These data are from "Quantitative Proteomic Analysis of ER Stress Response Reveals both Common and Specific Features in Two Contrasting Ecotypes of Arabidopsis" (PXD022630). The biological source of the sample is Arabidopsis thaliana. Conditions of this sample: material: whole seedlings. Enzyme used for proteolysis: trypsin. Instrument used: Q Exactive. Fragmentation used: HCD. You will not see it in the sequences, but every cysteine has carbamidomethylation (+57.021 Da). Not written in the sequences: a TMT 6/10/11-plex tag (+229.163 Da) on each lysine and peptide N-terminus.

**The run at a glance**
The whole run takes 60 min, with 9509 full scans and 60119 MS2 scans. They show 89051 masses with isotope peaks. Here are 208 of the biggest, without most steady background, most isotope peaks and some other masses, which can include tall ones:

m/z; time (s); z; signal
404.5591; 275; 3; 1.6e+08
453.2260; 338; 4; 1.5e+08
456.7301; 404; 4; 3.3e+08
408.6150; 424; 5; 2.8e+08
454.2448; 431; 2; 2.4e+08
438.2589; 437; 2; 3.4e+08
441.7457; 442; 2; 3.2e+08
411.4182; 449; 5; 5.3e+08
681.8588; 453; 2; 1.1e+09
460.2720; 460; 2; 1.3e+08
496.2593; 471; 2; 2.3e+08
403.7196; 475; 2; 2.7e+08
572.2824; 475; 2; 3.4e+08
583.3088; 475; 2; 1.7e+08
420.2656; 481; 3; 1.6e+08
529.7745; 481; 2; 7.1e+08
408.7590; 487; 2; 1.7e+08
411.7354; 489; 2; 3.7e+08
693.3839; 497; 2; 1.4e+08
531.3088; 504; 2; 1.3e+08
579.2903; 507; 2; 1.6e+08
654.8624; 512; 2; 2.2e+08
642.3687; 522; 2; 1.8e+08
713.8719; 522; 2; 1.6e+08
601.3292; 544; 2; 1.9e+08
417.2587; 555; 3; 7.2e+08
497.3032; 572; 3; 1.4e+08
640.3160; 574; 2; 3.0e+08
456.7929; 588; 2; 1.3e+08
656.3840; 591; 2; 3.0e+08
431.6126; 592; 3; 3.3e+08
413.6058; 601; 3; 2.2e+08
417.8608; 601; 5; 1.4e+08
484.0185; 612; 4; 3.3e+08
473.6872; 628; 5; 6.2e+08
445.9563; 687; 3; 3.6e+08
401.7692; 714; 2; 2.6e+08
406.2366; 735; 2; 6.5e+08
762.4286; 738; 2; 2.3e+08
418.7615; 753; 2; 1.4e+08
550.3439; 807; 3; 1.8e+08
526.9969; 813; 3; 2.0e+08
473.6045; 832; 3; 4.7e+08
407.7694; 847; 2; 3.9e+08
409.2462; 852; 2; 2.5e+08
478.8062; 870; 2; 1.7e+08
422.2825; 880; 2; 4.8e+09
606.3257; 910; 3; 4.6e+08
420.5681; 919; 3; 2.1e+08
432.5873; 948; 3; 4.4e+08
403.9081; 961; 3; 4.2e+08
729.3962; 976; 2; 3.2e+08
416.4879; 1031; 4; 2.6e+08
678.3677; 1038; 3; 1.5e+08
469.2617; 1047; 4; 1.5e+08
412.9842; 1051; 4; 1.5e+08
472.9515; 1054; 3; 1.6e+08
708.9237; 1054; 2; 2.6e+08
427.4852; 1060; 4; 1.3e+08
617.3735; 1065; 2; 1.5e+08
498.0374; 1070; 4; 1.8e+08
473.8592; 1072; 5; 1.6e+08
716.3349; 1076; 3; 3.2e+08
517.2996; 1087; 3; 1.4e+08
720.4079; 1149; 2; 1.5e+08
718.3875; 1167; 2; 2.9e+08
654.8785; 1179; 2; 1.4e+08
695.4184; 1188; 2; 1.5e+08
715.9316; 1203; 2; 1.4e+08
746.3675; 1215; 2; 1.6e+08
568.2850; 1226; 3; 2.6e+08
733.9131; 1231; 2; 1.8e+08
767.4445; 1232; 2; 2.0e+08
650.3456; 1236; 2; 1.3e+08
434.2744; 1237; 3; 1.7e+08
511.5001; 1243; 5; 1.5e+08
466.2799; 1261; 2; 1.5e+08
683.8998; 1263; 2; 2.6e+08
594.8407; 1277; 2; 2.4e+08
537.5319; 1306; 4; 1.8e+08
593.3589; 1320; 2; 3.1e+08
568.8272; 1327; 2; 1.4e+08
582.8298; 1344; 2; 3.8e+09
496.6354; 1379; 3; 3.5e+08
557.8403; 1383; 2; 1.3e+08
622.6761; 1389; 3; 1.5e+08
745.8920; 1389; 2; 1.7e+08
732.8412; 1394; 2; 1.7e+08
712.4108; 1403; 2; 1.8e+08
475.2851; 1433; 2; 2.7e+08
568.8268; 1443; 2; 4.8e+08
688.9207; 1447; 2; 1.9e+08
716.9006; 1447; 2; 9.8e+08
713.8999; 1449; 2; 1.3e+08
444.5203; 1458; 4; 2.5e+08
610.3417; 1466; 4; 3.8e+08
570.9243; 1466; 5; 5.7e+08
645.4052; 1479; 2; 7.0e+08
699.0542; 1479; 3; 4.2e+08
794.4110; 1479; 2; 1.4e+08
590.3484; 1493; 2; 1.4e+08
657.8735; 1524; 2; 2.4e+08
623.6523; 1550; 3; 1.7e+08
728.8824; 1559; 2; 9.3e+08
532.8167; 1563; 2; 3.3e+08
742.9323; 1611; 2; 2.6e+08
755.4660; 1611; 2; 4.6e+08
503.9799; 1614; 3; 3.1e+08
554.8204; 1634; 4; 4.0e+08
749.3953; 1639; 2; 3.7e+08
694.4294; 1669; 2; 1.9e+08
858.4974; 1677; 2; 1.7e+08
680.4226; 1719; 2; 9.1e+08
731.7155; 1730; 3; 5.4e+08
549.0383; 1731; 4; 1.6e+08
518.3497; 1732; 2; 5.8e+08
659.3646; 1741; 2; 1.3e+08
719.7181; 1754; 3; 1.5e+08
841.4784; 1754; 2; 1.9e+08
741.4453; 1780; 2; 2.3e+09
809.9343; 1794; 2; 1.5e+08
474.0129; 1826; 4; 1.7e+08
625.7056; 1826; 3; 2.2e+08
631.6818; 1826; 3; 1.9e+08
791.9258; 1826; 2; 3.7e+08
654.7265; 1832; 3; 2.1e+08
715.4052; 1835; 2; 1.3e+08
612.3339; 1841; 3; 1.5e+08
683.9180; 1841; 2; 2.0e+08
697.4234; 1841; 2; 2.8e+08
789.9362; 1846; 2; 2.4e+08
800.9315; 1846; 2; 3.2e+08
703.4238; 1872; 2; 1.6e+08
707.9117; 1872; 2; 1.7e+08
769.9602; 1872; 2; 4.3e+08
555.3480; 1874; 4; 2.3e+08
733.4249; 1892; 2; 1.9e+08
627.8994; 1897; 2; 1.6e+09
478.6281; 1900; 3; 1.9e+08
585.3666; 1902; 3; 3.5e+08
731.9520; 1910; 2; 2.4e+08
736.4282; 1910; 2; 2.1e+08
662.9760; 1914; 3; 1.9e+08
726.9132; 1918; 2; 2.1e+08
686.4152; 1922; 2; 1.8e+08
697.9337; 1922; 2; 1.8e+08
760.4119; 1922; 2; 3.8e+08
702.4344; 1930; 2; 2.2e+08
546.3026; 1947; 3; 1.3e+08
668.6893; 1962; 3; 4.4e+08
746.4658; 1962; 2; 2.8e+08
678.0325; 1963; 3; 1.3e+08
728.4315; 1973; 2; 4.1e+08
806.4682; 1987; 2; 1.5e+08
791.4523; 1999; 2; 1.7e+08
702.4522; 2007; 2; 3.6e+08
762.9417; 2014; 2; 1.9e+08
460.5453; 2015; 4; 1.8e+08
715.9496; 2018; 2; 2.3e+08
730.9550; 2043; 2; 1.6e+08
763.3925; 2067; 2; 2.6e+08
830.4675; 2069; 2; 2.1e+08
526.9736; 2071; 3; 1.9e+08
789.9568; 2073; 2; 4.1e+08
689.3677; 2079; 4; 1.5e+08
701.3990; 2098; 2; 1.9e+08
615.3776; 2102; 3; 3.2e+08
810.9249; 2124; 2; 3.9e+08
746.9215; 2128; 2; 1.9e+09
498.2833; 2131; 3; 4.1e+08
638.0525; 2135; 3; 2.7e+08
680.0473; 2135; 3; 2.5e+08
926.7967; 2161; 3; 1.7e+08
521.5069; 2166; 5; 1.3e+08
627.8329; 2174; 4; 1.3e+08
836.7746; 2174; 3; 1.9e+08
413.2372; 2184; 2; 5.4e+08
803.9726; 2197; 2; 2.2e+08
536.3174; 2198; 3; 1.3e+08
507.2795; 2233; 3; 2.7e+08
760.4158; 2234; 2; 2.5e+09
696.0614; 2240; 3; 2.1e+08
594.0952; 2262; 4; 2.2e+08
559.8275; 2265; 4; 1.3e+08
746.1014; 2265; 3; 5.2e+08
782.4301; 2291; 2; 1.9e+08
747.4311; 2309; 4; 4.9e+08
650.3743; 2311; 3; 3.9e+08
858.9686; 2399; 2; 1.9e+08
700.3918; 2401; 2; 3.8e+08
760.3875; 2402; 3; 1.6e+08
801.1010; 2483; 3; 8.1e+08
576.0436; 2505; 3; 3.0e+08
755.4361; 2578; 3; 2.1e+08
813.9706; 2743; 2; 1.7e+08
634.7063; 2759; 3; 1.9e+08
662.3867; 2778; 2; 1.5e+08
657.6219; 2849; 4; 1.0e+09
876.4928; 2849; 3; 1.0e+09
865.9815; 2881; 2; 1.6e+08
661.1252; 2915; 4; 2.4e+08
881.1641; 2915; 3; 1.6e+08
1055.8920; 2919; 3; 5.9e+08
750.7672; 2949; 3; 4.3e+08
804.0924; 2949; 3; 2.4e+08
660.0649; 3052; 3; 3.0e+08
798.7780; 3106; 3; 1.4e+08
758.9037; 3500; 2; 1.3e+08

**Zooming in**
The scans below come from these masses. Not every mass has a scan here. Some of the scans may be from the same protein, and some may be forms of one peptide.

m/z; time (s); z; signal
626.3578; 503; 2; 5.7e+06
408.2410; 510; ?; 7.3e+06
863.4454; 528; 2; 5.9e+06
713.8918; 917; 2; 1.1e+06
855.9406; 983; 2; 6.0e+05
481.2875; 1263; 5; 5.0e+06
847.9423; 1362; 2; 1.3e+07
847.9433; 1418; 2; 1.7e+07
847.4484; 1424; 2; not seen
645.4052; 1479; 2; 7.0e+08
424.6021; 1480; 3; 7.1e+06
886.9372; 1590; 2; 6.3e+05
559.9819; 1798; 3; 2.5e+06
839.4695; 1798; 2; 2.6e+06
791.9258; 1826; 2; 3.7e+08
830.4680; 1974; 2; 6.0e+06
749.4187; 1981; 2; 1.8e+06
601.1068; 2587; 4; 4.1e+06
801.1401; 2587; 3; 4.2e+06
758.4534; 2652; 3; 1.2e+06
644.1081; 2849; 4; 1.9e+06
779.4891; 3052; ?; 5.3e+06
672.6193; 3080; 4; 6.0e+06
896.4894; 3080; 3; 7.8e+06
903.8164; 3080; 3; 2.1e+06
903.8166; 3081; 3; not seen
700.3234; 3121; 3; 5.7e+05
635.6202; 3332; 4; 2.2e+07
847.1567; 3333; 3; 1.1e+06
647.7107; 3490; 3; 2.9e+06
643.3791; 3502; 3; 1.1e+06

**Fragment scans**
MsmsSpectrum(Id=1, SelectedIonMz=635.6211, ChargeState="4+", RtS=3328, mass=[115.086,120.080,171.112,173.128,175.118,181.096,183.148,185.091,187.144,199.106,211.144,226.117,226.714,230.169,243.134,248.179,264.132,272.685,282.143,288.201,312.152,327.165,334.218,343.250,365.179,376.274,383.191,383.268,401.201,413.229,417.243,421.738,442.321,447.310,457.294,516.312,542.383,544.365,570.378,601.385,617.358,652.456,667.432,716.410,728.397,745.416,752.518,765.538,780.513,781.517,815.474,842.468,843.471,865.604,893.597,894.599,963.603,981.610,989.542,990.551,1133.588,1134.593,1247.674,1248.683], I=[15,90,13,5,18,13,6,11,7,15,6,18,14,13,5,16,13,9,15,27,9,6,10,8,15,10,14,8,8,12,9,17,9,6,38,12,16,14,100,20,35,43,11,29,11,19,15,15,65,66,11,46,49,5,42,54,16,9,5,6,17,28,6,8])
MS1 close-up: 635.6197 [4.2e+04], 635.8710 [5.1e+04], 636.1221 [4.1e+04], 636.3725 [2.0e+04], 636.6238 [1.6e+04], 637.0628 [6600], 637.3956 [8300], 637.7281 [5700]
Potential peptides:
#1 LNLPILPTTTIGSFPQTVELR (prob. 0.99)
What each peak is: 570.378 -> b3 | 120.080 -> Imm-F | 781.517 -> b5 13C | 780.513 -> b5 | 843.471 -> y7 13C | 842.468 -> y7 | 893.597 -> b6 | 457.294 -> b2 | 617.358 -> y5 | 288.201 -> y2 | 745.416 -> y6 | 226.117 -> internal PQ | 175.118 -> y1 | 1133.588 -> y10 | 421.738 -> y7²⁺ | 542.383 -> a3 | 752.518 -> a5 | 199.106 -> internal PT | 171.112 -> internal IG | 230.169 -> cleaved tag | 181.096 -> internal PT-H2O | 516.312 -> y4 | 413.229 -> y7-NH3²⁺ | 728.397 -> y6-NH3 | 667.432 -> b4 | 417.243 -> y3 | 401.201 -> internal PTTT | 343.250 -> b1 | 211.144 -> internal LP | 327.165 -> internal PQT | 990.551 -> y8 13C | 183.148 -> internal LP-CO | 865.604 -> a6 | 243.134 -> internal EL | 989.542 -> y8

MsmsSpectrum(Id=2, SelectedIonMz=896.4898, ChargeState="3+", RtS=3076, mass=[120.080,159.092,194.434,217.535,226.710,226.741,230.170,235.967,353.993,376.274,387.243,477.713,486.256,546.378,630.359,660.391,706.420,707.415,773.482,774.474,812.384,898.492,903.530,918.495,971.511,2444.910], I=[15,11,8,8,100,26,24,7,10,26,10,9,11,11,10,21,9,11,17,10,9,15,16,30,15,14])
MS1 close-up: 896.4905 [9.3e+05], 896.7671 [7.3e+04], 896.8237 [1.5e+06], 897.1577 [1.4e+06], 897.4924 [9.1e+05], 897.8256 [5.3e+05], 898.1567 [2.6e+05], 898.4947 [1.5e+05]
Potential peptides:
#1 M(+15.99)LAVLEQNILWVNPDCGLK (prob. 0.90)
What each peak is: 918.495 -> y6 | 376.274 -> y1 | 230.170 -> cleaved tag | 660.391 -> b4 | 773.482 -> b5 | 546.378 -> y3 | 159.092 -> Imm-W | 774.474 -> b5 13C | 706.420 -> y4

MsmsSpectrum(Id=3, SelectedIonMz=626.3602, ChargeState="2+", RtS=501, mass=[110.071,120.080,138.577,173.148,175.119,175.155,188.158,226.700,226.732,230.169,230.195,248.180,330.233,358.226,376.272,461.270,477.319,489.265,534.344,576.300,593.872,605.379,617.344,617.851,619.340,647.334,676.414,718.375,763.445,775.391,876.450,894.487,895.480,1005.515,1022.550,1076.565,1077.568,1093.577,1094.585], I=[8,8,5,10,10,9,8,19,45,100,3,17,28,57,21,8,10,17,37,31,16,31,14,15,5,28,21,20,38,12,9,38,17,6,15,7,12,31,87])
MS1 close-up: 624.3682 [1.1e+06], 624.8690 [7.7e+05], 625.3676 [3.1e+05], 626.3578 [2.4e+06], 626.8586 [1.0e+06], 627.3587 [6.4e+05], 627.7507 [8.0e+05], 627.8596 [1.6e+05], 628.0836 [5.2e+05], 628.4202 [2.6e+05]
Potential peptides:
#1 QMSAAGTK (prob. 0.99)
What each peak is: 230.169 -> cleaved tag | 358.226 -> b1 | 894.487 -> y7 | 763.445 -> y6 | 534.344 -> y3 | 576.300 -> b3 | 605.379 -> y4 | 647.334 -> b4 | 330.233 -> a1 | 676.414 -> y5 | 376.272 -> y1 | 718.375 -> b5 | 489.265 -> b2 | 895.480 -> y7 13C | 617.851 -> p-H2O²⁺ 13C | 617.344 -> p-H2O²⁺ | 775.391 -> b6 | 477.319 -> y2 | 461.270 -> a2 | 619.340 -> a4

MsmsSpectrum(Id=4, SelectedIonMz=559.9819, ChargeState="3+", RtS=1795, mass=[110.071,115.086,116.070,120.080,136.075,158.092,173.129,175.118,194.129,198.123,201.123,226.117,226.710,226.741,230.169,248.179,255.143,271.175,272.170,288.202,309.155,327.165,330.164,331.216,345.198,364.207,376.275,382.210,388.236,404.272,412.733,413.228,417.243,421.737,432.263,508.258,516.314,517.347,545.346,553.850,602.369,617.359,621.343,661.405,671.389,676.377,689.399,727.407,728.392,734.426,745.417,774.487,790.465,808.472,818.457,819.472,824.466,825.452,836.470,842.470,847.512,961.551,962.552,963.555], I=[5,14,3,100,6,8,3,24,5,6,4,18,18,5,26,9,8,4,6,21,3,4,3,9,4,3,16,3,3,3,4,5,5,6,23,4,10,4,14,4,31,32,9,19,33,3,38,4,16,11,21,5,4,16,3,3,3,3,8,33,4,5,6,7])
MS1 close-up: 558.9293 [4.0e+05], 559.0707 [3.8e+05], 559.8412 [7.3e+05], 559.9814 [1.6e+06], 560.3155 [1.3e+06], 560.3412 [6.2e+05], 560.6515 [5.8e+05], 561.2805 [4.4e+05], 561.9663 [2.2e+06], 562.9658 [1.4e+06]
Against scan 1, the neutral mass is about 861.53 Da lighter. The peaks in common include scan 1's y1, y2, y3, y4, y5, y6, y7 and y7²⁺.
Potential peptides:
#1 TTIGSFPQTVELR (prob. 0.99)
What each peak is: 120.080 -> Imm-F | 689.399 -> b5 | 842.470 -> y7 | 671.389 -> b5-H2O | 617.359 -> y5 | 602.369 -> b4 | 230.169 -> cleaved tag | 175.118 -> y1 | 432.263 -> b2 | 745.417 -> y6 | 288.202 -> y2 | 661.405 -> a5 | 226.117 -> internal PQ | 808.472 -> a6 | 728.392 -> y6-NH3 | 545.346 -> b3 | 516.314 -> y4 | 331.216 -> b1 | 836.470 -> b6 | 158.092 -> y1-NH3 | 198.123 -> internal PQ-CO | 421.737 -> y7²⁺ | 417.243 -> y3 | 413.228 -> y7-NH3²⁺ | 327.165 -> internal PQT | 271.175 -> y2-NH3 | 727.407 -> y6-H2O | 412.733 -> y7-H2O²⁺ | 517.347 -> a3 | 201.123 -> internal TV | 824.466 -> y7-H2O | 173.129 -> internal TV-CO | 404.272 -> a2 | 330.164 -> internal TVE | 309.155 -> internal PQT-H2O | 818.457 -> b6-H2O | 364.207 -> y6-H2O²⁺ | 819.472 -> b6-H2O 13C

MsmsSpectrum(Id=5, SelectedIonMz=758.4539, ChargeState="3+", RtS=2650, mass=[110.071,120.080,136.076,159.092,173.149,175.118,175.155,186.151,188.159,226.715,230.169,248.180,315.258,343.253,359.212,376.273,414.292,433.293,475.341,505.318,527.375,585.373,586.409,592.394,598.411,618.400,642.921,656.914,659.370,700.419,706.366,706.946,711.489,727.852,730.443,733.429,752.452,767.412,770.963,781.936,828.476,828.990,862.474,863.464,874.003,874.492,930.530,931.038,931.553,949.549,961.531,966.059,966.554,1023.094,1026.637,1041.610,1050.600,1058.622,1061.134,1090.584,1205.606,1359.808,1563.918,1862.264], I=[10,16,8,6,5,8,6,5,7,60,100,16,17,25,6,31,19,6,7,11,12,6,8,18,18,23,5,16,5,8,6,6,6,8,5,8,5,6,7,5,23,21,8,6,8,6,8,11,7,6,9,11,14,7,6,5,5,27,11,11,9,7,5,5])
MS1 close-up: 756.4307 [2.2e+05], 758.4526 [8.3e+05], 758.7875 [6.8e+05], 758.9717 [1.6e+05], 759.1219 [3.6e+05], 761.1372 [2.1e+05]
Potential peptides:
#1 IALAIKDEVEDLEK (prob. 0.99)
What each peak is: 230.169 -> cleaved tag | 376.273 -> y1 | 343.253 -> b1 | 618.400 -> y3 | 828.476 -> b11²⁺ | 828.990 -> b11²⁺ 13C | 414.292 -> b2 | 598.411 -> b4 | 592.394 -> b7²⁺ | 315.258 -> a1 | 656.914 -> b8²⁺ | 966.554 -> y13²⁺ 13C | 527.375 -> b3 | 505.318 -> y2 | 931.038 -> y12²⁺ 13C | 966.059 -> y13²⁺ | 1090.584 -> y7 | 1205.606 -> y8 | 961.531 -> y6 | 733.429 -> y4 | 862.474 -> y5 | 930.530 -> y12²⁺ | 874.003 -> y11²⁺ | 931.553 -> y12²⁺ 13C2 | 770.963 -> b10²⁺ | 711.489 -> b5 | 874.492 -> y11²⁺ 13C | 949.549 -> b13²⁺ | 863.464 -> y5 13C | 752.452 -> p-H2O³⁺ | 781.936 -> y9²⁺

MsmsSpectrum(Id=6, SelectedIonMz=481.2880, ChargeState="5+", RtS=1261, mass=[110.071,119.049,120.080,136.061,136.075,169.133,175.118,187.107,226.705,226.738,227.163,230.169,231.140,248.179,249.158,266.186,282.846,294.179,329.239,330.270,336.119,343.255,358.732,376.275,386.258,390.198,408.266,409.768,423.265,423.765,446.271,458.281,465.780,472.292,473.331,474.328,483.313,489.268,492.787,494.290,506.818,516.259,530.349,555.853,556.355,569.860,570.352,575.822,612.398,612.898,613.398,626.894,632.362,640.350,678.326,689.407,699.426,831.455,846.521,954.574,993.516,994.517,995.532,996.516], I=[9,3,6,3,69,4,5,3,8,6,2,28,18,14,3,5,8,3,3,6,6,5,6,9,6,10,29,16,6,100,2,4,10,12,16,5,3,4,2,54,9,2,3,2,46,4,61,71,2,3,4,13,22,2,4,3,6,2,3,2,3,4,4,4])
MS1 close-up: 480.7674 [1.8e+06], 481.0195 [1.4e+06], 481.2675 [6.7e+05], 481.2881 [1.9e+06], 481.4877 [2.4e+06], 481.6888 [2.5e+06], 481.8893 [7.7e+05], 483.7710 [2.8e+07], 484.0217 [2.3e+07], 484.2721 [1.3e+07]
Potential peptides:
#1 CVKPPVIYGDVSRPK (prob. 0.99)
What each peak is: 423.765 -> b3²⁺ | 575.822 -> y8²⁺ | 136.075 -> Imm-Y | 570.352 -> b6²⁺ | 494.290 -> y7²⁺ | 408.266 -> y5²⁺ | 230.169 -> cleaved tag | 632.362 -> y9²⁺ | 473.331 -> y2 | 626.894 -> b7²⁺ | 472.292 -> b4²⁺ | 390.198 -> b1 | 465.780 -> y6²⁺ | 376.275 -> y1 | 699.426 -> y4-NH3 | 336.119 -> internal YGD | 358.732 -> y4²⁺ | 474.328 -> y2 13C | 489.268 -> b2 | 846.521 -> b3 | 294.179 -> internal PPV | 187.107 -> internal VS | 612.398 -> y3-NH3

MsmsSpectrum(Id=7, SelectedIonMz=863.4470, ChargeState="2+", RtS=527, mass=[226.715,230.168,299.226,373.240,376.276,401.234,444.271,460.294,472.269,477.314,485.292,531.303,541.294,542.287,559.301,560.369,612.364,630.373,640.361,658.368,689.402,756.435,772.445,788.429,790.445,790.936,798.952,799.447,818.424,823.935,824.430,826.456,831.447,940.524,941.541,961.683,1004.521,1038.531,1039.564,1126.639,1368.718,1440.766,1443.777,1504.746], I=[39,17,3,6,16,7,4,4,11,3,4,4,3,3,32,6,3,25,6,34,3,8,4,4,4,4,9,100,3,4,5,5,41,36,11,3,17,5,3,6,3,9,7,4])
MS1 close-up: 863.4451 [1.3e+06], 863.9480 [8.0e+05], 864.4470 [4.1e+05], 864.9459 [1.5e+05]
Potential peptides:
#1 GNASVPAM(+15.99)EM(+15.99)TK (prob. 0.99)
What each peak is: 831.447 -> p-CH4SO²⁺ | 658.368 -> b5 | 559.301 -> b4 | 630.373 -> a5 | 230.168 -> cleaved tag | 1004.521 -> y7-CH4SO | 376.276 -> y1 | 472.269 -> b3 | 401.234 -> b2 | 373.240 -> a2 | 640.361 -> b5-H2O | 826.456 -> b7 | 1038.531 -> b9-CH4SO | 444.271 -> a3 | 531.303 -> a4 | 460.294 -> y2-NH3 | 541.294 -> b4-H2O | 689.402 -> y4-CH4SO

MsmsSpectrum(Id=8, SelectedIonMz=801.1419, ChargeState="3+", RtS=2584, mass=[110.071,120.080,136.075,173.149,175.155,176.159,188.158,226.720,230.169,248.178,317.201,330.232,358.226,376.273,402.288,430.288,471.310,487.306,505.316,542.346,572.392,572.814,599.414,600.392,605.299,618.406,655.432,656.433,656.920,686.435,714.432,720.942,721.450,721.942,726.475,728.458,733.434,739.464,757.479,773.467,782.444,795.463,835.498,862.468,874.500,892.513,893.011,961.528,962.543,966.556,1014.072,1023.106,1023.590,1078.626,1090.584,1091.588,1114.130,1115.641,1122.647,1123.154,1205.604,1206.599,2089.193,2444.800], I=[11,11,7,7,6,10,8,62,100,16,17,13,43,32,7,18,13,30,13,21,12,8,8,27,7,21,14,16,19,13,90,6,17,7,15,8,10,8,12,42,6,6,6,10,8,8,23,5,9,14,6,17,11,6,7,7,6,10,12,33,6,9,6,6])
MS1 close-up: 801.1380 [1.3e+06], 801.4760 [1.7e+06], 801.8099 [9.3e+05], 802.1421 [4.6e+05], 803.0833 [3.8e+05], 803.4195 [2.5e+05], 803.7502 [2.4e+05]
Compared with scan 5, this peptide measures about 128.06 Da heavier. Recurring here: that scan's y1, y2, y3, y4, y5, y6, y7 and y8. Moved by the same mass, divided by the ion's charge: that scan's b1 to 471.310 (b2 here), b2 to 542.346 (b3 here), b3 to 655.432 (b4 here), b4 to 726.475 (b5 here), b7²⁺ to 656.433 (b8²⁺ here).
Potential peptides:
#1 QIALAIKDEVEDLEK (prob. 0.99)
What each peak is: 230.169 -> cleaved tag | 358.226 -> b1 | 376.273 -> y1 | 487.306 -> y2-H2O | 600.392 -> y3-H2O | 618.406 -> y3 | 542.346 -> b3 | 656.433 -> b8²⁺ | 726.475 -> b5 | 655.432 -> b4 | 471.310 -> b2 | 505.316 -> y2 | 330.232 -> a1 | 862.468 -> y5 | 733.434 -> y4 | 892.513 -> b12²⁺ | 1091.588 -> y7 13C | 1090.584 -> y7 | 795.463 -> p-NH3³⁺ | 1205.604 -> y8 | 1014.072 -> y14-NH3²⁺ | 720.942 -> b9²⁺ | 961.528 -> y6

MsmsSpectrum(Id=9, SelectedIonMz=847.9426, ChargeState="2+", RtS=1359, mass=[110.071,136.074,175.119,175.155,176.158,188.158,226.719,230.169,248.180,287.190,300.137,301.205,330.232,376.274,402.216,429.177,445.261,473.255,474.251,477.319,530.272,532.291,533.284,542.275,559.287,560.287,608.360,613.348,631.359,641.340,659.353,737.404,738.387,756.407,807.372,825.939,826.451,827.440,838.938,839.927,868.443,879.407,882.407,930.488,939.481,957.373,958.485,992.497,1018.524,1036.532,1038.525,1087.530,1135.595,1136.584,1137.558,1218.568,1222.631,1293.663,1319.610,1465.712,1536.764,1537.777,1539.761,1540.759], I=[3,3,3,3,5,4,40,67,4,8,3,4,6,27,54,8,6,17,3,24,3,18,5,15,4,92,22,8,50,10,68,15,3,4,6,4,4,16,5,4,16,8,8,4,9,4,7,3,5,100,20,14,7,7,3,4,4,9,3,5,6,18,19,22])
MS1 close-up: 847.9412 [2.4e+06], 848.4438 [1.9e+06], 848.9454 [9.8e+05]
Potential peptides:
#1 GN(+0.98)ASVPAMEMTK (prob. 0.99)
What each peak is: 1036.532 -> y7 | 560.287 -> b4 | 659.353 -> b5 | 230.169 -> cleaved tag | 402.216 -> b2 | 631.359 -> a5 | 376.274 -> y1 | 477.319 -> y2 | 608.360 -> y3 | 532.291 -> a4 | 473.255 -> b3 | 868.443 -> y5 | 827.440 -> b7 | 737.404 -> y4 | 542.275 -> b4-H2O | 1087.530 -> b9 | 641.340 -> b5-H2O | 939.481 -> y6 | 1293.663 -> y10 | 287.190 -> b1 | 429.177 -> internal PAME | 958.485 -> b8 | 1135.595 -> y8 | 1136.584 -> y8 13C | 445.261 -> a3 | 838.938 -> p-H2O²⁺ | 1018.524 -> y7-H2O | 1222.631 -> y9 | 1218.568 -> b10 | 756.407 -> b6 | 930.488 -> a8 | 738.387 -> b6-H2O | 300.137 -> internal PAM | 1319.610 -> b11 | 474.251 -> b3 13C

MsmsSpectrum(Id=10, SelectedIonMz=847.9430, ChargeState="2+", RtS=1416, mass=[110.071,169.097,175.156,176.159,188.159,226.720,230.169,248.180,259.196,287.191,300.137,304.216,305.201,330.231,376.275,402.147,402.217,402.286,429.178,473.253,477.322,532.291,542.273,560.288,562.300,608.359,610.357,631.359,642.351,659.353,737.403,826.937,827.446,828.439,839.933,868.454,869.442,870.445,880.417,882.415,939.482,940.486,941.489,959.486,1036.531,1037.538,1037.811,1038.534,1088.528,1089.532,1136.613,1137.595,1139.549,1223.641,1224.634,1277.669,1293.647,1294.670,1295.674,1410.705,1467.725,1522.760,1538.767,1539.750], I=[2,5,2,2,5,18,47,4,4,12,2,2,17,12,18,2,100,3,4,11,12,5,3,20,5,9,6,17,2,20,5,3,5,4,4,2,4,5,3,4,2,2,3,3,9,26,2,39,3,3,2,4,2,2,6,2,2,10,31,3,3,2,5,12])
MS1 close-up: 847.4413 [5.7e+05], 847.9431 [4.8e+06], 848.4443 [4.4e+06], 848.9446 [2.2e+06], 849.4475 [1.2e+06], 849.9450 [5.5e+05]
Same precursor as scan 9. Shared peaks include scan 9's b5, b7, y1, y2, y3, y4, y6 and y7.
Potential peptides:
#1 GN(+0.98)ASVPAMEMTK (prob. 0.99)
What each peak is: 402.217 -> b2 | 230.169 -> cleaved tag | 560.288 -> b4 | 659.353 -> b5 | 376.275 -> y1 | 631.359 -> a5 | 477.322 -> y2 | 287.191 -> b1 | 473.253 -> b3 | 1036.531 -> y7 | 608.359 -> y3 | 827.446 -> b7 | 737.403 -> y4 | 169.097 -> internal PA | 532.291 -> a4 | 429.178 -> internal PAME | 259.196 -> a1 | 828.439 -> b7 13C | 542.273 -> b4-H2O | 300.137 -> internal PAM | 940.486 -> y6 13C | 939.482 -> y6

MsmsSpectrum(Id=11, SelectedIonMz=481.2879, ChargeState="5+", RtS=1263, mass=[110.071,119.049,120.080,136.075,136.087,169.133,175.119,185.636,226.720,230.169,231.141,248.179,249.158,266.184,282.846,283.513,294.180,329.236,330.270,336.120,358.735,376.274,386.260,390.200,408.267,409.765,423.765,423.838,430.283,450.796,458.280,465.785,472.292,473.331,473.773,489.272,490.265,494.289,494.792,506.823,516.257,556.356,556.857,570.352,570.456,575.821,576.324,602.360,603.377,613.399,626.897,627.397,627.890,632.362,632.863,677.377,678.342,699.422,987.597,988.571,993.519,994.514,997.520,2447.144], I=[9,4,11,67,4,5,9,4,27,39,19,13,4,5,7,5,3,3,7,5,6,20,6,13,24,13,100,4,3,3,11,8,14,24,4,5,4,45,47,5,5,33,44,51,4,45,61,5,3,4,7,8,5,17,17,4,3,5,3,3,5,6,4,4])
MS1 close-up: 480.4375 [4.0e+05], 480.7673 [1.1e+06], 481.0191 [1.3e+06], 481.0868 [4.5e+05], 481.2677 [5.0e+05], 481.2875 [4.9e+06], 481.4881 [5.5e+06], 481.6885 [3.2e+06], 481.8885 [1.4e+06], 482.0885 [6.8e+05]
Same precursor as scan 6 and at about the same time. Shared peaks include scan 6's y1, y2, y4²⁺, y5²⁺, y6²⁺, y7²⁺, y8²⁺ and y9²⁺.
Potential peptides:
#1 CVKPPVIYGDVSRPK (prob. 0.99)
What each peak is: 423.765 -> b3²⁺ | 136.075 -> Imm-Y | 576.324 -> y8²⁺ 13C | 570.352 -> b6²⁺ | 494.792 -> y7²⁺ 13C | 575.821 -> y8²⁺ | 494.289 -> y7²⁺ | 230.169 -> cleaved tag | 408.267 -> y5²⁺ | 473.331 -> y2 | 376.274 -> y1 | 632.863 -> y9²⁺ 13C | 632.362 -> y9²⁺ | 472.292 -> b4²⁺ | 390.200 -> b1 | 465.785 -> y6²⁺ | 627.397 -> b7²⁺ 13C | 626.897 -> b7²⁺ | 358.735 -> y4²⁺ | 627.890 -> b7²⁺ 13C2 | 336.120 -> internal YGD | 489.272 -> b2 | 699.422 -> y4-NH3 | 294.180 -> internal PPV

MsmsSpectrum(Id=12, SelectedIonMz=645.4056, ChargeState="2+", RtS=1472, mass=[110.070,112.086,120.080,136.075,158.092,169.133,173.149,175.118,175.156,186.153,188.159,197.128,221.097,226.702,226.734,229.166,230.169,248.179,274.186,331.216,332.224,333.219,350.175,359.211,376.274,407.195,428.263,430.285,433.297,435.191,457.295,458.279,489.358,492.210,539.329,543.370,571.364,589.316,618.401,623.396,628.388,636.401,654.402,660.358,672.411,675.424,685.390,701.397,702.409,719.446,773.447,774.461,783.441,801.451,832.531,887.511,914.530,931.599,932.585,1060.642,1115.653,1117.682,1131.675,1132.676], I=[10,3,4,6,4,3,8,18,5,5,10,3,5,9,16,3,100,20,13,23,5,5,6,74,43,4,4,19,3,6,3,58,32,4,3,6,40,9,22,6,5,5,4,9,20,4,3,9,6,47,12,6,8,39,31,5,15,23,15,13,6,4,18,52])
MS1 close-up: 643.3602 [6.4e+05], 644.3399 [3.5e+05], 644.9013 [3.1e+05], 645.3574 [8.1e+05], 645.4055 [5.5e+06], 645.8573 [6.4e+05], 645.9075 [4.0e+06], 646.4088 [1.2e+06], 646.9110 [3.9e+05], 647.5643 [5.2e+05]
Potential peptides:
#1 EVITELK (prob. 0.55)
#2 EVLTELK (prob. 0.40)
I/L variants: identical fragment masses.
What each peak is, assuming the first: 230.169 -> cleaved tag | 359.211 -> b1 | 458.279 -> b2 | 719.446 -> y4 | 376.274 -> y1 | 571.364 -> b3 | 801.451 -> b5 | 489.358 -> y2 | 832.531 -> y5 | 331.216 -> a1 | 931.599 -> y6 | 618.401 -> y3 | 672.411 -> b4 | 430.285 -> a2 | 914.530 -> b6 | 773.447 -> a5 | 783.441 -> b5-H2O | 774.461 -> a5 13C | 543.370 -> a3 | 636.401 -> p-H2O²⁺ | 332.224 -> a1 13C | 654.402 -> b4-H2O | 457.295 -> y6-H2O²⁺

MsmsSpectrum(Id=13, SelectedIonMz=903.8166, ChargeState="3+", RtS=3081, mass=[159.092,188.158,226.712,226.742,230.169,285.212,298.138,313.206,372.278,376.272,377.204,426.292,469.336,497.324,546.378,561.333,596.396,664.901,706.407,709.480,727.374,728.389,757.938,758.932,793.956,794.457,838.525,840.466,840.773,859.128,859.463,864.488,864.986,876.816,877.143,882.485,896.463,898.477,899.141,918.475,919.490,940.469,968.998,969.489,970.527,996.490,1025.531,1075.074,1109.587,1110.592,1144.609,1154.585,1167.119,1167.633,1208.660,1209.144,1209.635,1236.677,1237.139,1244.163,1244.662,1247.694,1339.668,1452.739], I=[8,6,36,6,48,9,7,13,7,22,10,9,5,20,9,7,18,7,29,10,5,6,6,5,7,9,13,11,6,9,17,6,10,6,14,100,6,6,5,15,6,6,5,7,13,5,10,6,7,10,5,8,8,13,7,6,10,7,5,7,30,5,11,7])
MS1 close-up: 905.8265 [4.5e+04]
Relative to scan 2, the neutral mass is about 21.98 Da heavier. Shared peaks include scan 2's y1, y3 and y4. Moved by the same mass: that scan's y6 to 940.469.
Potential peptides:
#1 M(+15.99)LAVLEQNILWVNPDCGLK with a sodium ion in place of a proton (+21.982 Da); the site is not settled (prob. 0.90)
What each peak is: 882.485 -> p-CH4SO³⁺ | 230.169 -> cleaved tag | 706.407 -> y4 | 376.272 -> y1 | 497.324 -> b3-CH4SO | 596.396 -> b4-CH4SO | 1167.633 -> y18²⁺ 13C | 838.525 -> b6-CH4SO | 840.466 -> y12²⁺ | 1339.668 -> y9 | 1110.592 -> y17²⁺ | 377.204 -> b1 | 709.480 -> b5-CH4SO | 1025.531 -> y15²⁺ | 426.292 -> b2-CH4SO | 546.378 -> y3 | 1167.119 -> y18²⁺ | 159.092 -> Imm-W | 969.489 -> y14²⁺ 13C | 1452.739 -> y10 | 561.333 -> b3 | 940.469 -> y6 | 1075.074 -> y16²⁺ | 968.998 -> y14²⁺ | 1144.609 -> b8

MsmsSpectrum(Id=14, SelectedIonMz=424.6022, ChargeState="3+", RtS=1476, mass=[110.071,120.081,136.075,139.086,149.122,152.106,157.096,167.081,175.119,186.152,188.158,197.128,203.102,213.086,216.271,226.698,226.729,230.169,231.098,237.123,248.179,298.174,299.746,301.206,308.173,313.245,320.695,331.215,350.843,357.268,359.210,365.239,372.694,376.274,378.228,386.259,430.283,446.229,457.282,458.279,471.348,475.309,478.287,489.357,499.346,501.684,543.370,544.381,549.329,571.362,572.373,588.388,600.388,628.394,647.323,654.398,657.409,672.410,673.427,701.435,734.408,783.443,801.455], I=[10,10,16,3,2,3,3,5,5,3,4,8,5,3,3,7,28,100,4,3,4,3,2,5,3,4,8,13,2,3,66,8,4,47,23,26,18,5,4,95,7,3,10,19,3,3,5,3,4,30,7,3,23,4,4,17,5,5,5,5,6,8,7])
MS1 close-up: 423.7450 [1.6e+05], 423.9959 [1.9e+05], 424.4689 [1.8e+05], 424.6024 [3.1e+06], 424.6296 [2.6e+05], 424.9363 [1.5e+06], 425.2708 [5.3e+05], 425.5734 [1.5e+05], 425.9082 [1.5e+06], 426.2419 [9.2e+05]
Potential peptides:
#1 EVITE(-18.01)LK (prob. 0.75)
#2 EVIT(-18.01)ELK (prob. 0.05)
#3 EVLTE(-18.01)LK (prob. 0.05)
What each peak is, assuming the first: 230.169 -> cleaved tag | 458.279 -> b2 | 359.210 -> b1 | 376.274 -> y1 | 571.362 -> b3 | 600.388 -> y3 | 489.357 -> y2 | 430.283 -> a2 | 654.398 -> b4-H2O | 331.215 -> a1 | 783.443 -> b5 | 572.373 -> b3 13C | 471.348 -> y2-H2O | 701.435 -> y4 | 543.370 -> a3 | 672.410 -> b4 | 544.381 -> a3 13C | 213.086 -> internal TE(-18.01)

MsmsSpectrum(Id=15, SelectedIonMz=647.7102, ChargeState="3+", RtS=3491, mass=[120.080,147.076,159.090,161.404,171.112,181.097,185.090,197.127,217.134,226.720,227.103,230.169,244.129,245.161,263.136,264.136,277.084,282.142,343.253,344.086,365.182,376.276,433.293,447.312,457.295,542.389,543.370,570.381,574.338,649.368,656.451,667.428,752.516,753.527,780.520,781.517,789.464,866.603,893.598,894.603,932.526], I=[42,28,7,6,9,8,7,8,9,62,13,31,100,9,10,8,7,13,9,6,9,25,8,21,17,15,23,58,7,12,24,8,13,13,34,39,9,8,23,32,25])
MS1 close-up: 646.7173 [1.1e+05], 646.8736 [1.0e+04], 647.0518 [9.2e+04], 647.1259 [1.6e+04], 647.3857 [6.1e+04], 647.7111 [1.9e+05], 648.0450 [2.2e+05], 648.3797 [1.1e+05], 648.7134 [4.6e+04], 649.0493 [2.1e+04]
Compared with scan 1, the neutral mass is about 598.35 Da lighter. Shared peaks include scan 1's b1, b2, b3, b4, b5 and b6. Moved by the same mass: that scan's y7 to 244.129 (y2 here).
Potential peptides:
#1 LNLPILPTTTIGSFPQ (prob. 0.99)
What each peak is: 244.129 -> y2 | 570.381 -> b3 | 120.080 -> Imm-F | 780.520 -> b5 | 230.169 -> cleaved tag | 147.076 -> y1 | 893.598 -> b6 | 457.295 -> b2 | 542.389 -> a3 | 752.516 -> a5 | 227.103 -> y2-NH3 | 343.253 -> b1 | 171.112 -> internal IG | 667.428 -> b4

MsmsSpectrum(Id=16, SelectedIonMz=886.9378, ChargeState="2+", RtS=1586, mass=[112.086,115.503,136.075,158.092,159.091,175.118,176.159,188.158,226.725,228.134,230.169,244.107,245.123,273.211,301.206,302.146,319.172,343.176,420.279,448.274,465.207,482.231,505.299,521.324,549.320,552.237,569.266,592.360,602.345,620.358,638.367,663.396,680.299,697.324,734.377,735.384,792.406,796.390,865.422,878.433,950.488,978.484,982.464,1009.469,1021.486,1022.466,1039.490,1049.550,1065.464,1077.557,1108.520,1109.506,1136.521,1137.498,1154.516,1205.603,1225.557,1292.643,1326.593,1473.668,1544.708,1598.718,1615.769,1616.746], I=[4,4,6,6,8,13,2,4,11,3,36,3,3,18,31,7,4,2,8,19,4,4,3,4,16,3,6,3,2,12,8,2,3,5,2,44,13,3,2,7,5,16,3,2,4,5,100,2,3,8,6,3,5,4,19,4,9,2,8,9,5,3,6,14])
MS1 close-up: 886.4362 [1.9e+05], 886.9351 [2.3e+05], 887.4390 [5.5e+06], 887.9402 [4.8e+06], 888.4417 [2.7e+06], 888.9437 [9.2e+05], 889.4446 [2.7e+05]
Potential peptides:
#1 AFTANGWVQSYGSR (prob. 0.90)
What each peak is: 1039.490 -> y9 | 230.169 -> cleaved tag | 301.206 -> b1 | 448.274 -> b2 | 273.211 -> a1 | 549.320 -> b3 | 175.118 -> y1 | 620.358 -> b4 | 420.279 -> a2 | 159.091 -> Imm-W | 302.146 -> y3-NH3 | 878.433 -> p-NH3²⁺ | 569.266 -> y5 | 136.075 -> Imm-Y | 158.092 -> y1-NH3 | 697.324 -> y6 | 1022.466 -> y9-NH3 | 465.207 -> y4-NH3 | 1021.486 -> y9-H2O | 319.172 -> y3 | 521.324 -> a3 | 112.086 -> Imm-R-NH3 | 482.231 -> y4 | 680.299 -> y6-NH3 | 796.390 -> y7 | 982.464 -> y8 | 592.360 -> a4 | 245.123 -> y2-NH3 | 552.237 -> y5-NH3 | 244.107 -> internal GW | 228.134 -> internal VQ | 602.345 -> b4-H2O | 343.176 -> internal GWV

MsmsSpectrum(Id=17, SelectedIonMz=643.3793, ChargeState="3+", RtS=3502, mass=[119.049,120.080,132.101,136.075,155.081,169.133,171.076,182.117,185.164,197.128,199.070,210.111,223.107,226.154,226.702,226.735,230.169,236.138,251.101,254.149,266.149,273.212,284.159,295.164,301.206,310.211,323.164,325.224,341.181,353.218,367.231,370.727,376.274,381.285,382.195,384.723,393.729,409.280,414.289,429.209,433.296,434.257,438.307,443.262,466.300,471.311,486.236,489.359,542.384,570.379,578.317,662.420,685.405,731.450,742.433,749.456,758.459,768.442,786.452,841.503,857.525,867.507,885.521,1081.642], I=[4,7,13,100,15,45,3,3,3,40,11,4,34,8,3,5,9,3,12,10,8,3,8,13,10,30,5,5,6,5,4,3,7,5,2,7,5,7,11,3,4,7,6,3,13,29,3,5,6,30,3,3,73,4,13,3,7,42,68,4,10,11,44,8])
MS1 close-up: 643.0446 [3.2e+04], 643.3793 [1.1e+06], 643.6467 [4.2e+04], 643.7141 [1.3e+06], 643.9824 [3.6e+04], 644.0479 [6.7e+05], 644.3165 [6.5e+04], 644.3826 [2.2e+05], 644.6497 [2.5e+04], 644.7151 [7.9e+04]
Potential peptides:
#1 ALGVDTVPVLVGPVSYL (prob. 0.99)
What each peak is: 136.075 -> Imm-Y | 685.405 -> b5 | 786.452 -> b6 | 169.133 -> internal VP-CO | 885.521 -> b7 | 768.442 -> b6-H2O | 197.128 -> internal VP | 223.107 -> internal SY-CO | 570.379 -> b4 | 310.211 -> internal PVL | 471.311 -> b3 | 155.081 -> internal GP | 466.300 -> internal PVLVG | 132.101 -> y1 | 295.164 -> y2 | 251.101 -> internal SY | 414.289 -> b2 | 867.507 -> b7-H2O | 254.149 -> internal VGP | 301.206 -> b1 | 857.525 -> a7 | 230.169 -> cleaved tag | 284.159 -> internal PVS | 1081.642 -> b9 | 266.149 -> internal PVS-H2O | 758.459 -> a6 | 409.280 -> internal VPVL | 542.384 -> a4 | 341.181 -> internal GPVS | 353.218 -> internal VGPV | 367.231 -> internal LVGP | 273.212 -> a1 | 578.317 -> y5 | 382.195 -> y3

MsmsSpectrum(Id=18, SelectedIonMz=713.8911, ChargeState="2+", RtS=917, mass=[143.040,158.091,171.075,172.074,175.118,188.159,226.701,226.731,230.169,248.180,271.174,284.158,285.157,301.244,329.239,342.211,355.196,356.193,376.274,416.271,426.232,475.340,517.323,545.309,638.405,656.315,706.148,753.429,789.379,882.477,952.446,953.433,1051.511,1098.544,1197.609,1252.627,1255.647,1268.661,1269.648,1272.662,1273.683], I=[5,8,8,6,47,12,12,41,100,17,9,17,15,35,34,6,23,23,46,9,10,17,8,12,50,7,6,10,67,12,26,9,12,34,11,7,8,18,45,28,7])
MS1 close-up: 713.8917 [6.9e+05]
Potential peptides:
#1 VSEEDYVK (prob. 0.99)
What each peak is: 230.169 -> cleaved tag | 789.379 -> b5 | 638.405 -> y3 | 376.274 -> y1 | 301.244 -> a1 | 1098.544 -> y7 | 329.239 -> b1 | 952.446 -> b6 | 475.340 -> y2 | 545.309 -> b3 | 1051.511 -> b7 | 882.477 -> y5 | 753.429 -> y4 | 416.271 -> b2 | 517.323 -> a3

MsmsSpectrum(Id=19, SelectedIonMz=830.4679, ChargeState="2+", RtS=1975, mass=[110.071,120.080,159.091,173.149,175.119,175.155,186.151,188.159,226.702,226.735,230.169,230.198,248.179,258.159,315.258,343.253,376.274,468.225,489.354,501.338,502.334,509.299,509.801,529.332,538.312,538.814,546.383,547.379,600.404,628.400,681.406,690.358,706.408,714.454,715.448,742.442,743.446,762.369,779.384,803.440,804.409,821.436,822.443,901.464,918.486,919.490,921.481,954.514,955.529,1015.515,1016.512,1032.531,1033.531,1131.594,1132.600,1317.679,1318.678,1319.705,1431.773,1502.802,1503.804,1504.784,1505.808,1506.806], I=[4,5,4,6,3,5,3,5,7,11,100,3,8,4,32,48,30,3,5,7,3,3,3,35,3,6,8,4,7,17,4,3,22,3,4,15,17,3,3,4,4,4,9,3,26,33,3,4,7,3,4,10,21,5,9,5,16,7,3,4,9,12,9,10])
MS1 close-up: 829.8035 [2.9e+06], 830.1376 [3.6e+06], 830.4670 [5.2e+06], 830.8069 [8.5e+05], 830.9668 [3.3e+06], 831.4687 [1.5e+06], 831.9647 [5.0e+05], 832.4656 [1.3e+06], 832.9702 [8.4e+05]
Compared with scan 2, the neutral mass is about 1027.53 Da lighter. The peaks in common include that scan's y1, y3, y4 and y6.
Potential peptides:
#1 LWVNPDCGLK (prob. 0.99)
What each peak is: 230.169 -> cleaved tag | 343.253 -> b1 | 529.332 -> b2 | 315.258 -> a1 | 376.274 -> y1 | 918.486 -> y6 | 706.408 -> y4 | 628.400 -> b3 | 742.442 -> b4 | 1032.531 -> y7 | 546.383 -> y3 | 501.338 -> a2 | 600.404 -> a3 | 489.354 -> y2 | 1131.594 -> y8 | 1317.679 -> y9 | 159.091 -> Imm-W | 821.436 -> y5 | 954.514 -> b6 | 804.409 -> y5-NH3 | 547.379 -> y3 13C | 502.334 -> a2 13C | 714.454 -> a4 | 901.464 -> y6-NH3

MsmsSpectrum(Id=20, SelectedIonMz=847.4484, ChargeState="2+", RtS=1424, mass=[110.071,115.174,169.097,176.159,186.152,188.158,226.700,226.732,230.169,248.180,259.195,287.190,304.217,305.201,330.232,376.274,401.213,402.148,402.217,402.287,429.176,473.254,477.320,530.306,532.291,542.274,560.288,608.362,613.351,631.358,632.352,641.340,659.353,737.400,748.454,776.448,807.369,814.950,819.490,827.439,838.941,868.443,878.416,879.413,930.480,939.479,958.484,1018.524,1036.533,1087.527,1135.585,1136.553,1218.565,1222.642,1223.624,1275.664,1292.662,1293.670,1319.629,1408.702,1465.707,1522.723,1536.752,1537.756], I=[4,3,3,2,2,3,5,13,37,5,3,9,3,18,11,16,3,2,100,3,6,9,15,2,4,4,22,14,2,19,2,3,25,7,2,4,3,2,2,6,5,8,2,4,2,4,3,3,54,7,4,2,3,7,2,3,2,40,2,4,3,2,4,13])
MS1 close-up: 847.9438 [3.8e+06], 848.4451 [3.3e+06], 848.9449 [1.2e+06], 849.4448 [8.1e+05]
Compared with scan 9, this peptide measures about 0.99 Da lighter. Recurring here: scan 9's y2, y3, y4, y5, y6, y7, y9 and y10.
Potential peptides:
#1 GNASVPAMEMTK (prob. 0.99)
What each peak is: 1036.533 -> y7 | 1293.670 -> y10 | 230.169 -> cleaved tag | 376.274 -> y1 | 477.320 -> y2 | 608.362 -> y3 | 287.190 -> b1 | 868.443 -> y5 | 737.400 -> y4 | 1222.642 -> y9 | 429.176 -> internal PAME | 838.941 -> p-NH3²⁺ | 939.479 -> y6 | 542.274 -> b4-NH3 | 1018.524 -> y7-H2O | 641.340 -> b5-NH3 | 259.195 -> a1 | 1275.664 -> y10-H2O

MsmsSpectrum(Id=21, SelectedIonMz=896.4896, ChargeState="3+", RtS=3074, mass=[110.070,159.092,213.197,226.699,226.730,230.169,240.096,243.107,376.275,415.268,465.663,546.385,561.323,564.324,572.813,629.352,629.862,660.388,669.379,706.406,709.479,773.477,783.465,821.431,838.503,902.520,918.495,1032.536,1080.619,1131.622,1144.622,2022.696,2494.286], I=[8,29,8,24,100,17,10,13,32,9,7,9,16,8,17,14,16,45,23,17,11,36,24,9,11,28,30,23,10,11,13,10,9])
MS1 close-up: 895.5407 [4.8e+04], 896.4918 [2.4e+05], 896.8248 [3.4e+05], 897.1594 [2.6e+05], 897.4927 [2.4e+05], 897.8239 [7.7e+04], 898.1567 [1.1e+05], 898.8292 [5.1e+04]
Same precursor as scan 2 and at about the same time. Shared peaks include that scan's b4, b5, y1, y3, y4 and y6.
Potential peptides:
#1 M(+15.99)LAVLEQNILWVNPDCGLK (prob. 0.99)
What each peak is: 660.388 -> b4 | 773.477 -> b5 | 376.275 -> y1 | 918.495 -> y6 | 159.092 -> Imm-W | 902.520 -> b6 | 1032.536 -> y7 | 706.406 -> y4 | 230.169 -> cleaved tag | 561.323 -> b3 | 243.107 -> internal QN | 1144.622 -> b8 | 1131.622 -> y8 | 709.479 -> b5-CH4SO | 1080.619 -> b8-CH4SO | 821.431 -> y5 | 546.385 -> y3

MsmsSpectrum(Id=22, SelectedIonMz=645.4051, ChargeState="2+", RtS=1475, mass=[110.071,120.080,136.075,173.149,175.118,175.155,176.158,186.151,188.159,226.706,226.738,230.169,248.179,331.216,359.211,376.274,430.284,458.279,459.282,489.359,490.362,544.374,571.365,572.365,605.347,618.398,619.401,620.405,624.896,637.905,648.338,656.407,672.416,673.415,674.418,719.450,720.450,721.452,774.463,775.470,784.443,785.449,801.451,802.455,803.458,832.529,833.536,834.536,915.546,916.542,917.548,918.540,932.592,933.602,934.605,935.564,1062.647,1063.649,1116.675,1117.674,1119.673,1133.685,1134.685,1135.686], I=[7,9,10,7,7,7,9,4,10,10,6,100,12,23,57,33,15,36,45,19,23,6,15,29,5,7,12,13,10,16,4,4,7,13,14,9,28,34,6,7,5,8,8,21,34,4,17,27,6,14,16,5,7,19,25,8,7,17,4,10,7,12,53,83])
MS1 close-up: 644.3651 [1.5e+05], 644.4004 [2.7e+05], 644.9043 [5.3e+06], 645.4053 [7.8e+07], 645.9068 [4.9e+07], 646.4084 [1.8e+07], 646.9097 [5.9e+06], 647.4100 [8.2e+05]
Potential peptides:
#1 EVITELK (prob. 0.55)
#2 EVLTELK (prob. 0.40)
I/L variants: identical fragment masses.
What each peak is, assuming the first: 230.169 -> cleaved tag | 359.211 -> b1 | 458.279 -> b2 | 376.274 -> y1 | 331.216 -> a1 | 489.359 -> y2 | 571.365 -> b3 | 430.284 -> a2 | 719.450 -> y4 | 801.451 -> b5 | 618.398 -> y3 | 672.416 -> b4 | 832.529 -> y5

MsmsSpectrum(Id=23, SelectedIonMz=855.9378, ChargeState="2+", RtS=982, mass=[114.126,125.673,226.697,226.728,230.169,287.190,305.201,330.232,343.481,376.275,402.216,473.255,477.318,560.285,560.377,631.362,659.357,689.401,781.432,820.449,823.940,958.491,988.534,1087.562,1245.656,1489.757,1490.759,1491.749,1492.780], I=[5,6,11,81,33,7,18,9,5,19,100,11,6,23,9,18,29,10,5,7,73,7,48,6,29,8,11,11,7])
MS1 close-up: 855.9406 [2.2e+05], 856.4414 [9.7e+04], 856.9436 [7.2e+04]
Against scan 10, this peptide measures about 15.99 Da heavier. The peaks in common include scan 10's b1, b2, b3, b4, b5, y1 and y2.
Potential peptides:
#1 GN(+0.98)ASVPAMEM(+15.99)TK (prob. 0.95)
#2 GN(+0.98)ASVPAM(+15.99)EMTK (prob. 0.05)
The peaks do not settle the modification site.
What each peak is, assuming the first: 402.216 -> b2 | 823.940 -> p-CH4SO²⁺ | 988.534 -> y7-CH4SO | 230.169 -> cleaved tag | 1245.656 -> y10-CH4SO | 659.357 -> b5 | 560.285 -> b4 | 376.275 -> y1 | 631.362 -> a5 | 473.255 -> b3 | 689.401 -> y4-CH4SO | 958.491 -> b8 | 820.449 -> y5-CH4SO | 287.190 -> b1 | 477.318 -> y2

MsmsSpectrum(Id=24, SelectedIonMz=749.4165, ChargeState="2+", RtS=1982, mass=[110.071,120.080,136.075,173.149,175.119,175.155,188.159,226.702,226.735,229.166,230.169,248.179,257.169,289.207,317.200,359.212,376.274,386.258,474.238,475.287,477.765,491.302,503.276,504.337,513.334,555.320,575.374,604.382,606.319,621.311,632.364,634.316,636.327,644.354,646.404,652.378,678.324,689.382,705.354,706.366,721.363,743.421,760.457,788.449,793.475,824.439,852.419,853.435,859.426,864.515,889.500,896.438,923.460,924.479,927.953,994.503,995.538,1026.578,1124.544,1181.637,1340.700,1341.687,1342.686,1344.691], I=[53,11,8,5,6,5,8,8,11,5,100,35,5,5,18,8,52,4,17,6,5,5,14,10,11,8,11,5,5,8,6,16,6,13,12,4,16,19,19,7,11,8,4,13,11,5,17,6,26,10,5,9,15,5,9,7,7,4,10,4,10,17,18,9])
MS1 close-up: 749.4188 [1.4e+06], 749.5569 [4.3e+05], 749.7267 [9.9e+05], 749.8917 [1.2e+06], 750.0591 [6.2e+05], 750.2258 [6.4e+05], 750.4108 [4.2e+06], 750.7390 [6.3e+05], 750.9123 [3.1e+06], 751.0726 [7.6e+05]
Potential peptides:
#1 SWMAFAAQK (prob. 0.99)
What each peak is: 230.169 -> cleaved tag | 376.274 -> y1 | 705.354 -> b4 | 317.200 -> b1 | 852.419 -> b5 | 634.316 -> b3 | 923.460 -> b6 | 503.276 -> b2 | 646.404 -> y4 | 575.374 -> y3 | 120.080 -> Imm-F | 793.475 -> y5 | 504.337 -> y2 | 864.515 -> y6 | 994.503 -> b7 | 995.538 -> y7 | 706.366 -> b4 13C | 853.435 -> b5 13C | 475.287 -> a2 | 289.207 -> a1 | 606.319 -> a3 | 824.439 -> a5 | 924.479 -> b6 13C | 1181.637 -> y8

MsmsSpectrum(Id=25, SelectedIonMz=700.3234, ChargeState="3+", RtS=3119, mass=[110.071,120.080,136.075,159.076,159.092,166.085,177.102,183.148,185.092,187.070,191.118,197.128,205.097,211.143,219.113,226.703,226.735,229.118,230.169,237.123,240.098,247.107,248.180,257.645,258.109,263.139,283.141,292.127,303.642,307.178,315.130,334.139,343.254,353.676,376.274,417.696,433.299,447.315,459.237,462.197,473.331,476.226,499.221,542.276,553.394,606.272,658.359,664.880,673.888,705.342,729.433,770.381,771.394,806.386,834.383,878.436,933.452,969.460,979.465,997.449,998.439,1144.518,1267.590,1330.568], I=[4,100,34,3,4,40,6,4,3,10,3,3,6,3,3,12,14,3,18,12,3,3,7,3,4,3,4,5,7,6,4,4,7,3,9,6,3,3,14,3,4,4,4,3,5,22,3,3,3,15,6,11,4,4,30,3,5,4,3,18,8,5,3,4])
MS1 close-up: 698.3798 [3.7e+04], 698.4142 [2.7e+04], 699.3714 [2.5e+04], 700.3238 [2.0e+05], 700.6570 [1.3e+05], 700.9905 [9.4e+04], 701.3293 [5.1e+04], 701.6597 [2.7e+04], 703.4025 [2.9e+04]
Potential peptides:
#1 NDM(+15.99)VEYFGEQLSGFAF (prob. 0.99)
What each peak is: 120.080 -> Imm-F | 166.085 -> y1 | 136.075 -> Imm-Y | 834.383 -> b5 | 606.272 -> b3 | 997.449 -> b6 | 230.169 -> cleaved tag | 705.342 -> b4 | 459.237 -> b2 | 237.123 -> y2 | 770.381 -> b5-CH4SO | 187.070 -> internal GE | 998.439 -> b6 13C | 205.097 -> internal FG | 177.102 -> internal FG-CO | 1144.518 -> b7 | 933.452 -> b6-CH4SO | 292.127 -> internal SGF | 315.130 -> internal GEQ | 771.394 -> b5-CH4SO 13C | 334.139 -> internal FGE | 258.109 -> internal EQ | 806.386 -> a5 | 1330.568 -> b9 | 969.460 -> a6 | 542.276 -> b3-CH4SO | 219.113 -> y2-H2O | 240.098 -> internal EQ-H2O | 247.107 -> internal M(+15.99)V | 462.197 -> internal FGEQ | 159.076 -> internal GE-CO | 229.118 -> internal VE

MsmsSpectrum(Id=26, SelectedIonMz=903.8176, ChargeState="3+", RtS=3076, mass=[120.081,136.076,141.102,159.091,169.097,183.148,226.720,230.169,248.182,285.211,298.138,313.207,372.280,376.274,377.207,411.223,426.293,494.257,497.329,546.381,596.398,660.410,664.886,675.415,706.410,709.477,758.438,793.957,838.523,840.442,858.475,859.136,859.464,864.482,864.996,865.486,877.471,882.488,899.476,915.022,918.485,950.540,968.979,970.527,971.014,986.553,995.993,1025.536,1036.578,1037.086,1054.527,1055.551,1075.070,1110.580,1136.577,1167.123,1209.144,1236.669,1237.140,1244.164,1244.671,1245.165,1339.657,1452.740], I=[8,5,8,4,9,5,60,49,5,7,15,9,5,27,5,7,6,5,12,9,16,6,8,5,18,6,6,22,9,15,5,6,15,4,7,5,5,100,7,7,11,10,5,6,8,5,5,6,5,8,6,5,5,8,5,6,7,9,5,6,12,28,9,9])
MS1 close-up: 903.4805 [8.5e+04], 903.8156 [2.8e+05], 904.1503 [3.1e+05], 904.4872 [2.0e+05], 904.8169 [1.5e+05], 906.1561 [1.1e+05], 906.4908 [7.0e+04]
Same neutral mass and time as scan 13, whose y4, y9, y10, y14²⁺, y15²⁺, y16²⁺, y17²⁺ and y18²⁺ recur. So it is probably the same peptide, although on its own this scan gives no match.
Potential peptides: no confident match

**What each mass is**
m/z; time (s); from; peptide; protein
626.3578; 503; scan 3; QMSAAGTK; MS1
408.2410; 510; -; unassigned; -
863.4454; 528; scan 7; GNASVPAM(+15.99)EM(+15.99)TK; MS1 (or a close relative)
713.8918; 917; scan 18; VSEEDYVK; MS1
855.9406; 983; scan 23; GN(+0.98)ASVPAMEM(+15.99)TK (site uncertain); MS1 (or a close relative)
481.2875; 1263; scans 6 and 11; CVKPPVIYGDVSRPK; MS1 (or a close relative)
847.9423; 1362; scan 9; GN(+0.98)ASVPAMEMTK; MS1 (or a close relative)
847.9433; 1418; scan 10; GN(+0.98)ASVPAMEMTK; MS1 (or a close relative)
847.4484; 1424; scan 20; GNASVPAMEMTK; MS1 (or a close relative)
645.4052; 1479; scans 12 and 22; EVITELK (I or L uncertain); MS1 (or a close relative)
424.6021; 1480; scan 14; EVITE(-18.01)LK (site uncertain); MS1 (or a close relative)
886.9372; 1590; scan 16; AFTANGWVQSYGSR; MS1 (or a close relative)
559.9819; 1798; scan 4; TTIGSFPQTVELR; MS1 (or a close relative)
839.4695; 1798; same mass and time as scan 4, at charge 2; TTIGSFPQTVELR; MS1 (or a close relative)
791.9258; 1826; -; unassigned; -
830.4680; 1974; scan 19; LWVNPDCGLK; MS1 (or a close relative)
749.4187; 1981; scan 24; SWMAFAAQK; a variant or close relative of MS1
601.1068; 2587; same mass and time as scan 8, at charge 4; QIALAIKDEVEDLEK; MS1 (or a close relative)
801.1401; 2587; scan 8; QIALAIKDEVEDLEK; MS1 (or a close relative)
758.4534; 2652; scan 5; IALAIKDEVEDLEK; MS1 (or a close relative)
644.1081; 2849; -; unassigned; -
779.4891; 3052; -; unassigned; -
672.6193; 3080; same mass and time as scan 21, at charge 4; M(+15.99)LAVLEQNILWVNPDCGLK; MS1 (or a close relative)
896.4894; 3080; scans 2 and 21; M(+15.99)LAVLEQNILWVNPDCGLK; MS1 (or a close relative)
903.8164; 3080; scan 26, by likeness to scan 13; M(+15.99)LAVLEQNILWVNPDCGLK and a sodium ion in place of a proton (+21.982 Da), position not fixed by the fragments; MS1 (or a close relative)
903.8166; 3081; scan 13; M(+15.99)LAVLEQNILWVNPDCGLK with a sodium ion in place of a proton (+21.982 Da); the site is not settled; MS1 (or a close relative)
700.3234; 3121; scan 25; NDM(+15.99)VEYFGEQLSGFAF; MS1 (or a close relative)
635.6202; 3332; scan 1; LNLPILPTTTIGSFPQTVELR; MS1 (or a close relative)
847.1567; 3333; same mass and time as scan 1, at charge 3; LNLPILPTTTIGSFPQTVELR; MS1 (or a close relative)
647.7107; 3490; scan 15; LNLPILPTTTIGSFPQ; MS1 (or a close relative)
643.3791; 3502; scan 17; ALGVDTVPVLVGPVSYL; MS1

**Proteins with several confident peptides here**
- Scans 1, 2, 3, 4, 5, 6, 7, 8, 9, 10, 11, 12, 13, 14, 15, 16, 17, 18, 19, 20, 21, 22, 23, 24 and 25: 16 peptides of 5-methyltetrahydropteroyltriglutamate--homocysteine methyltransferase 1 (MS1, O50008) or of its close relatives.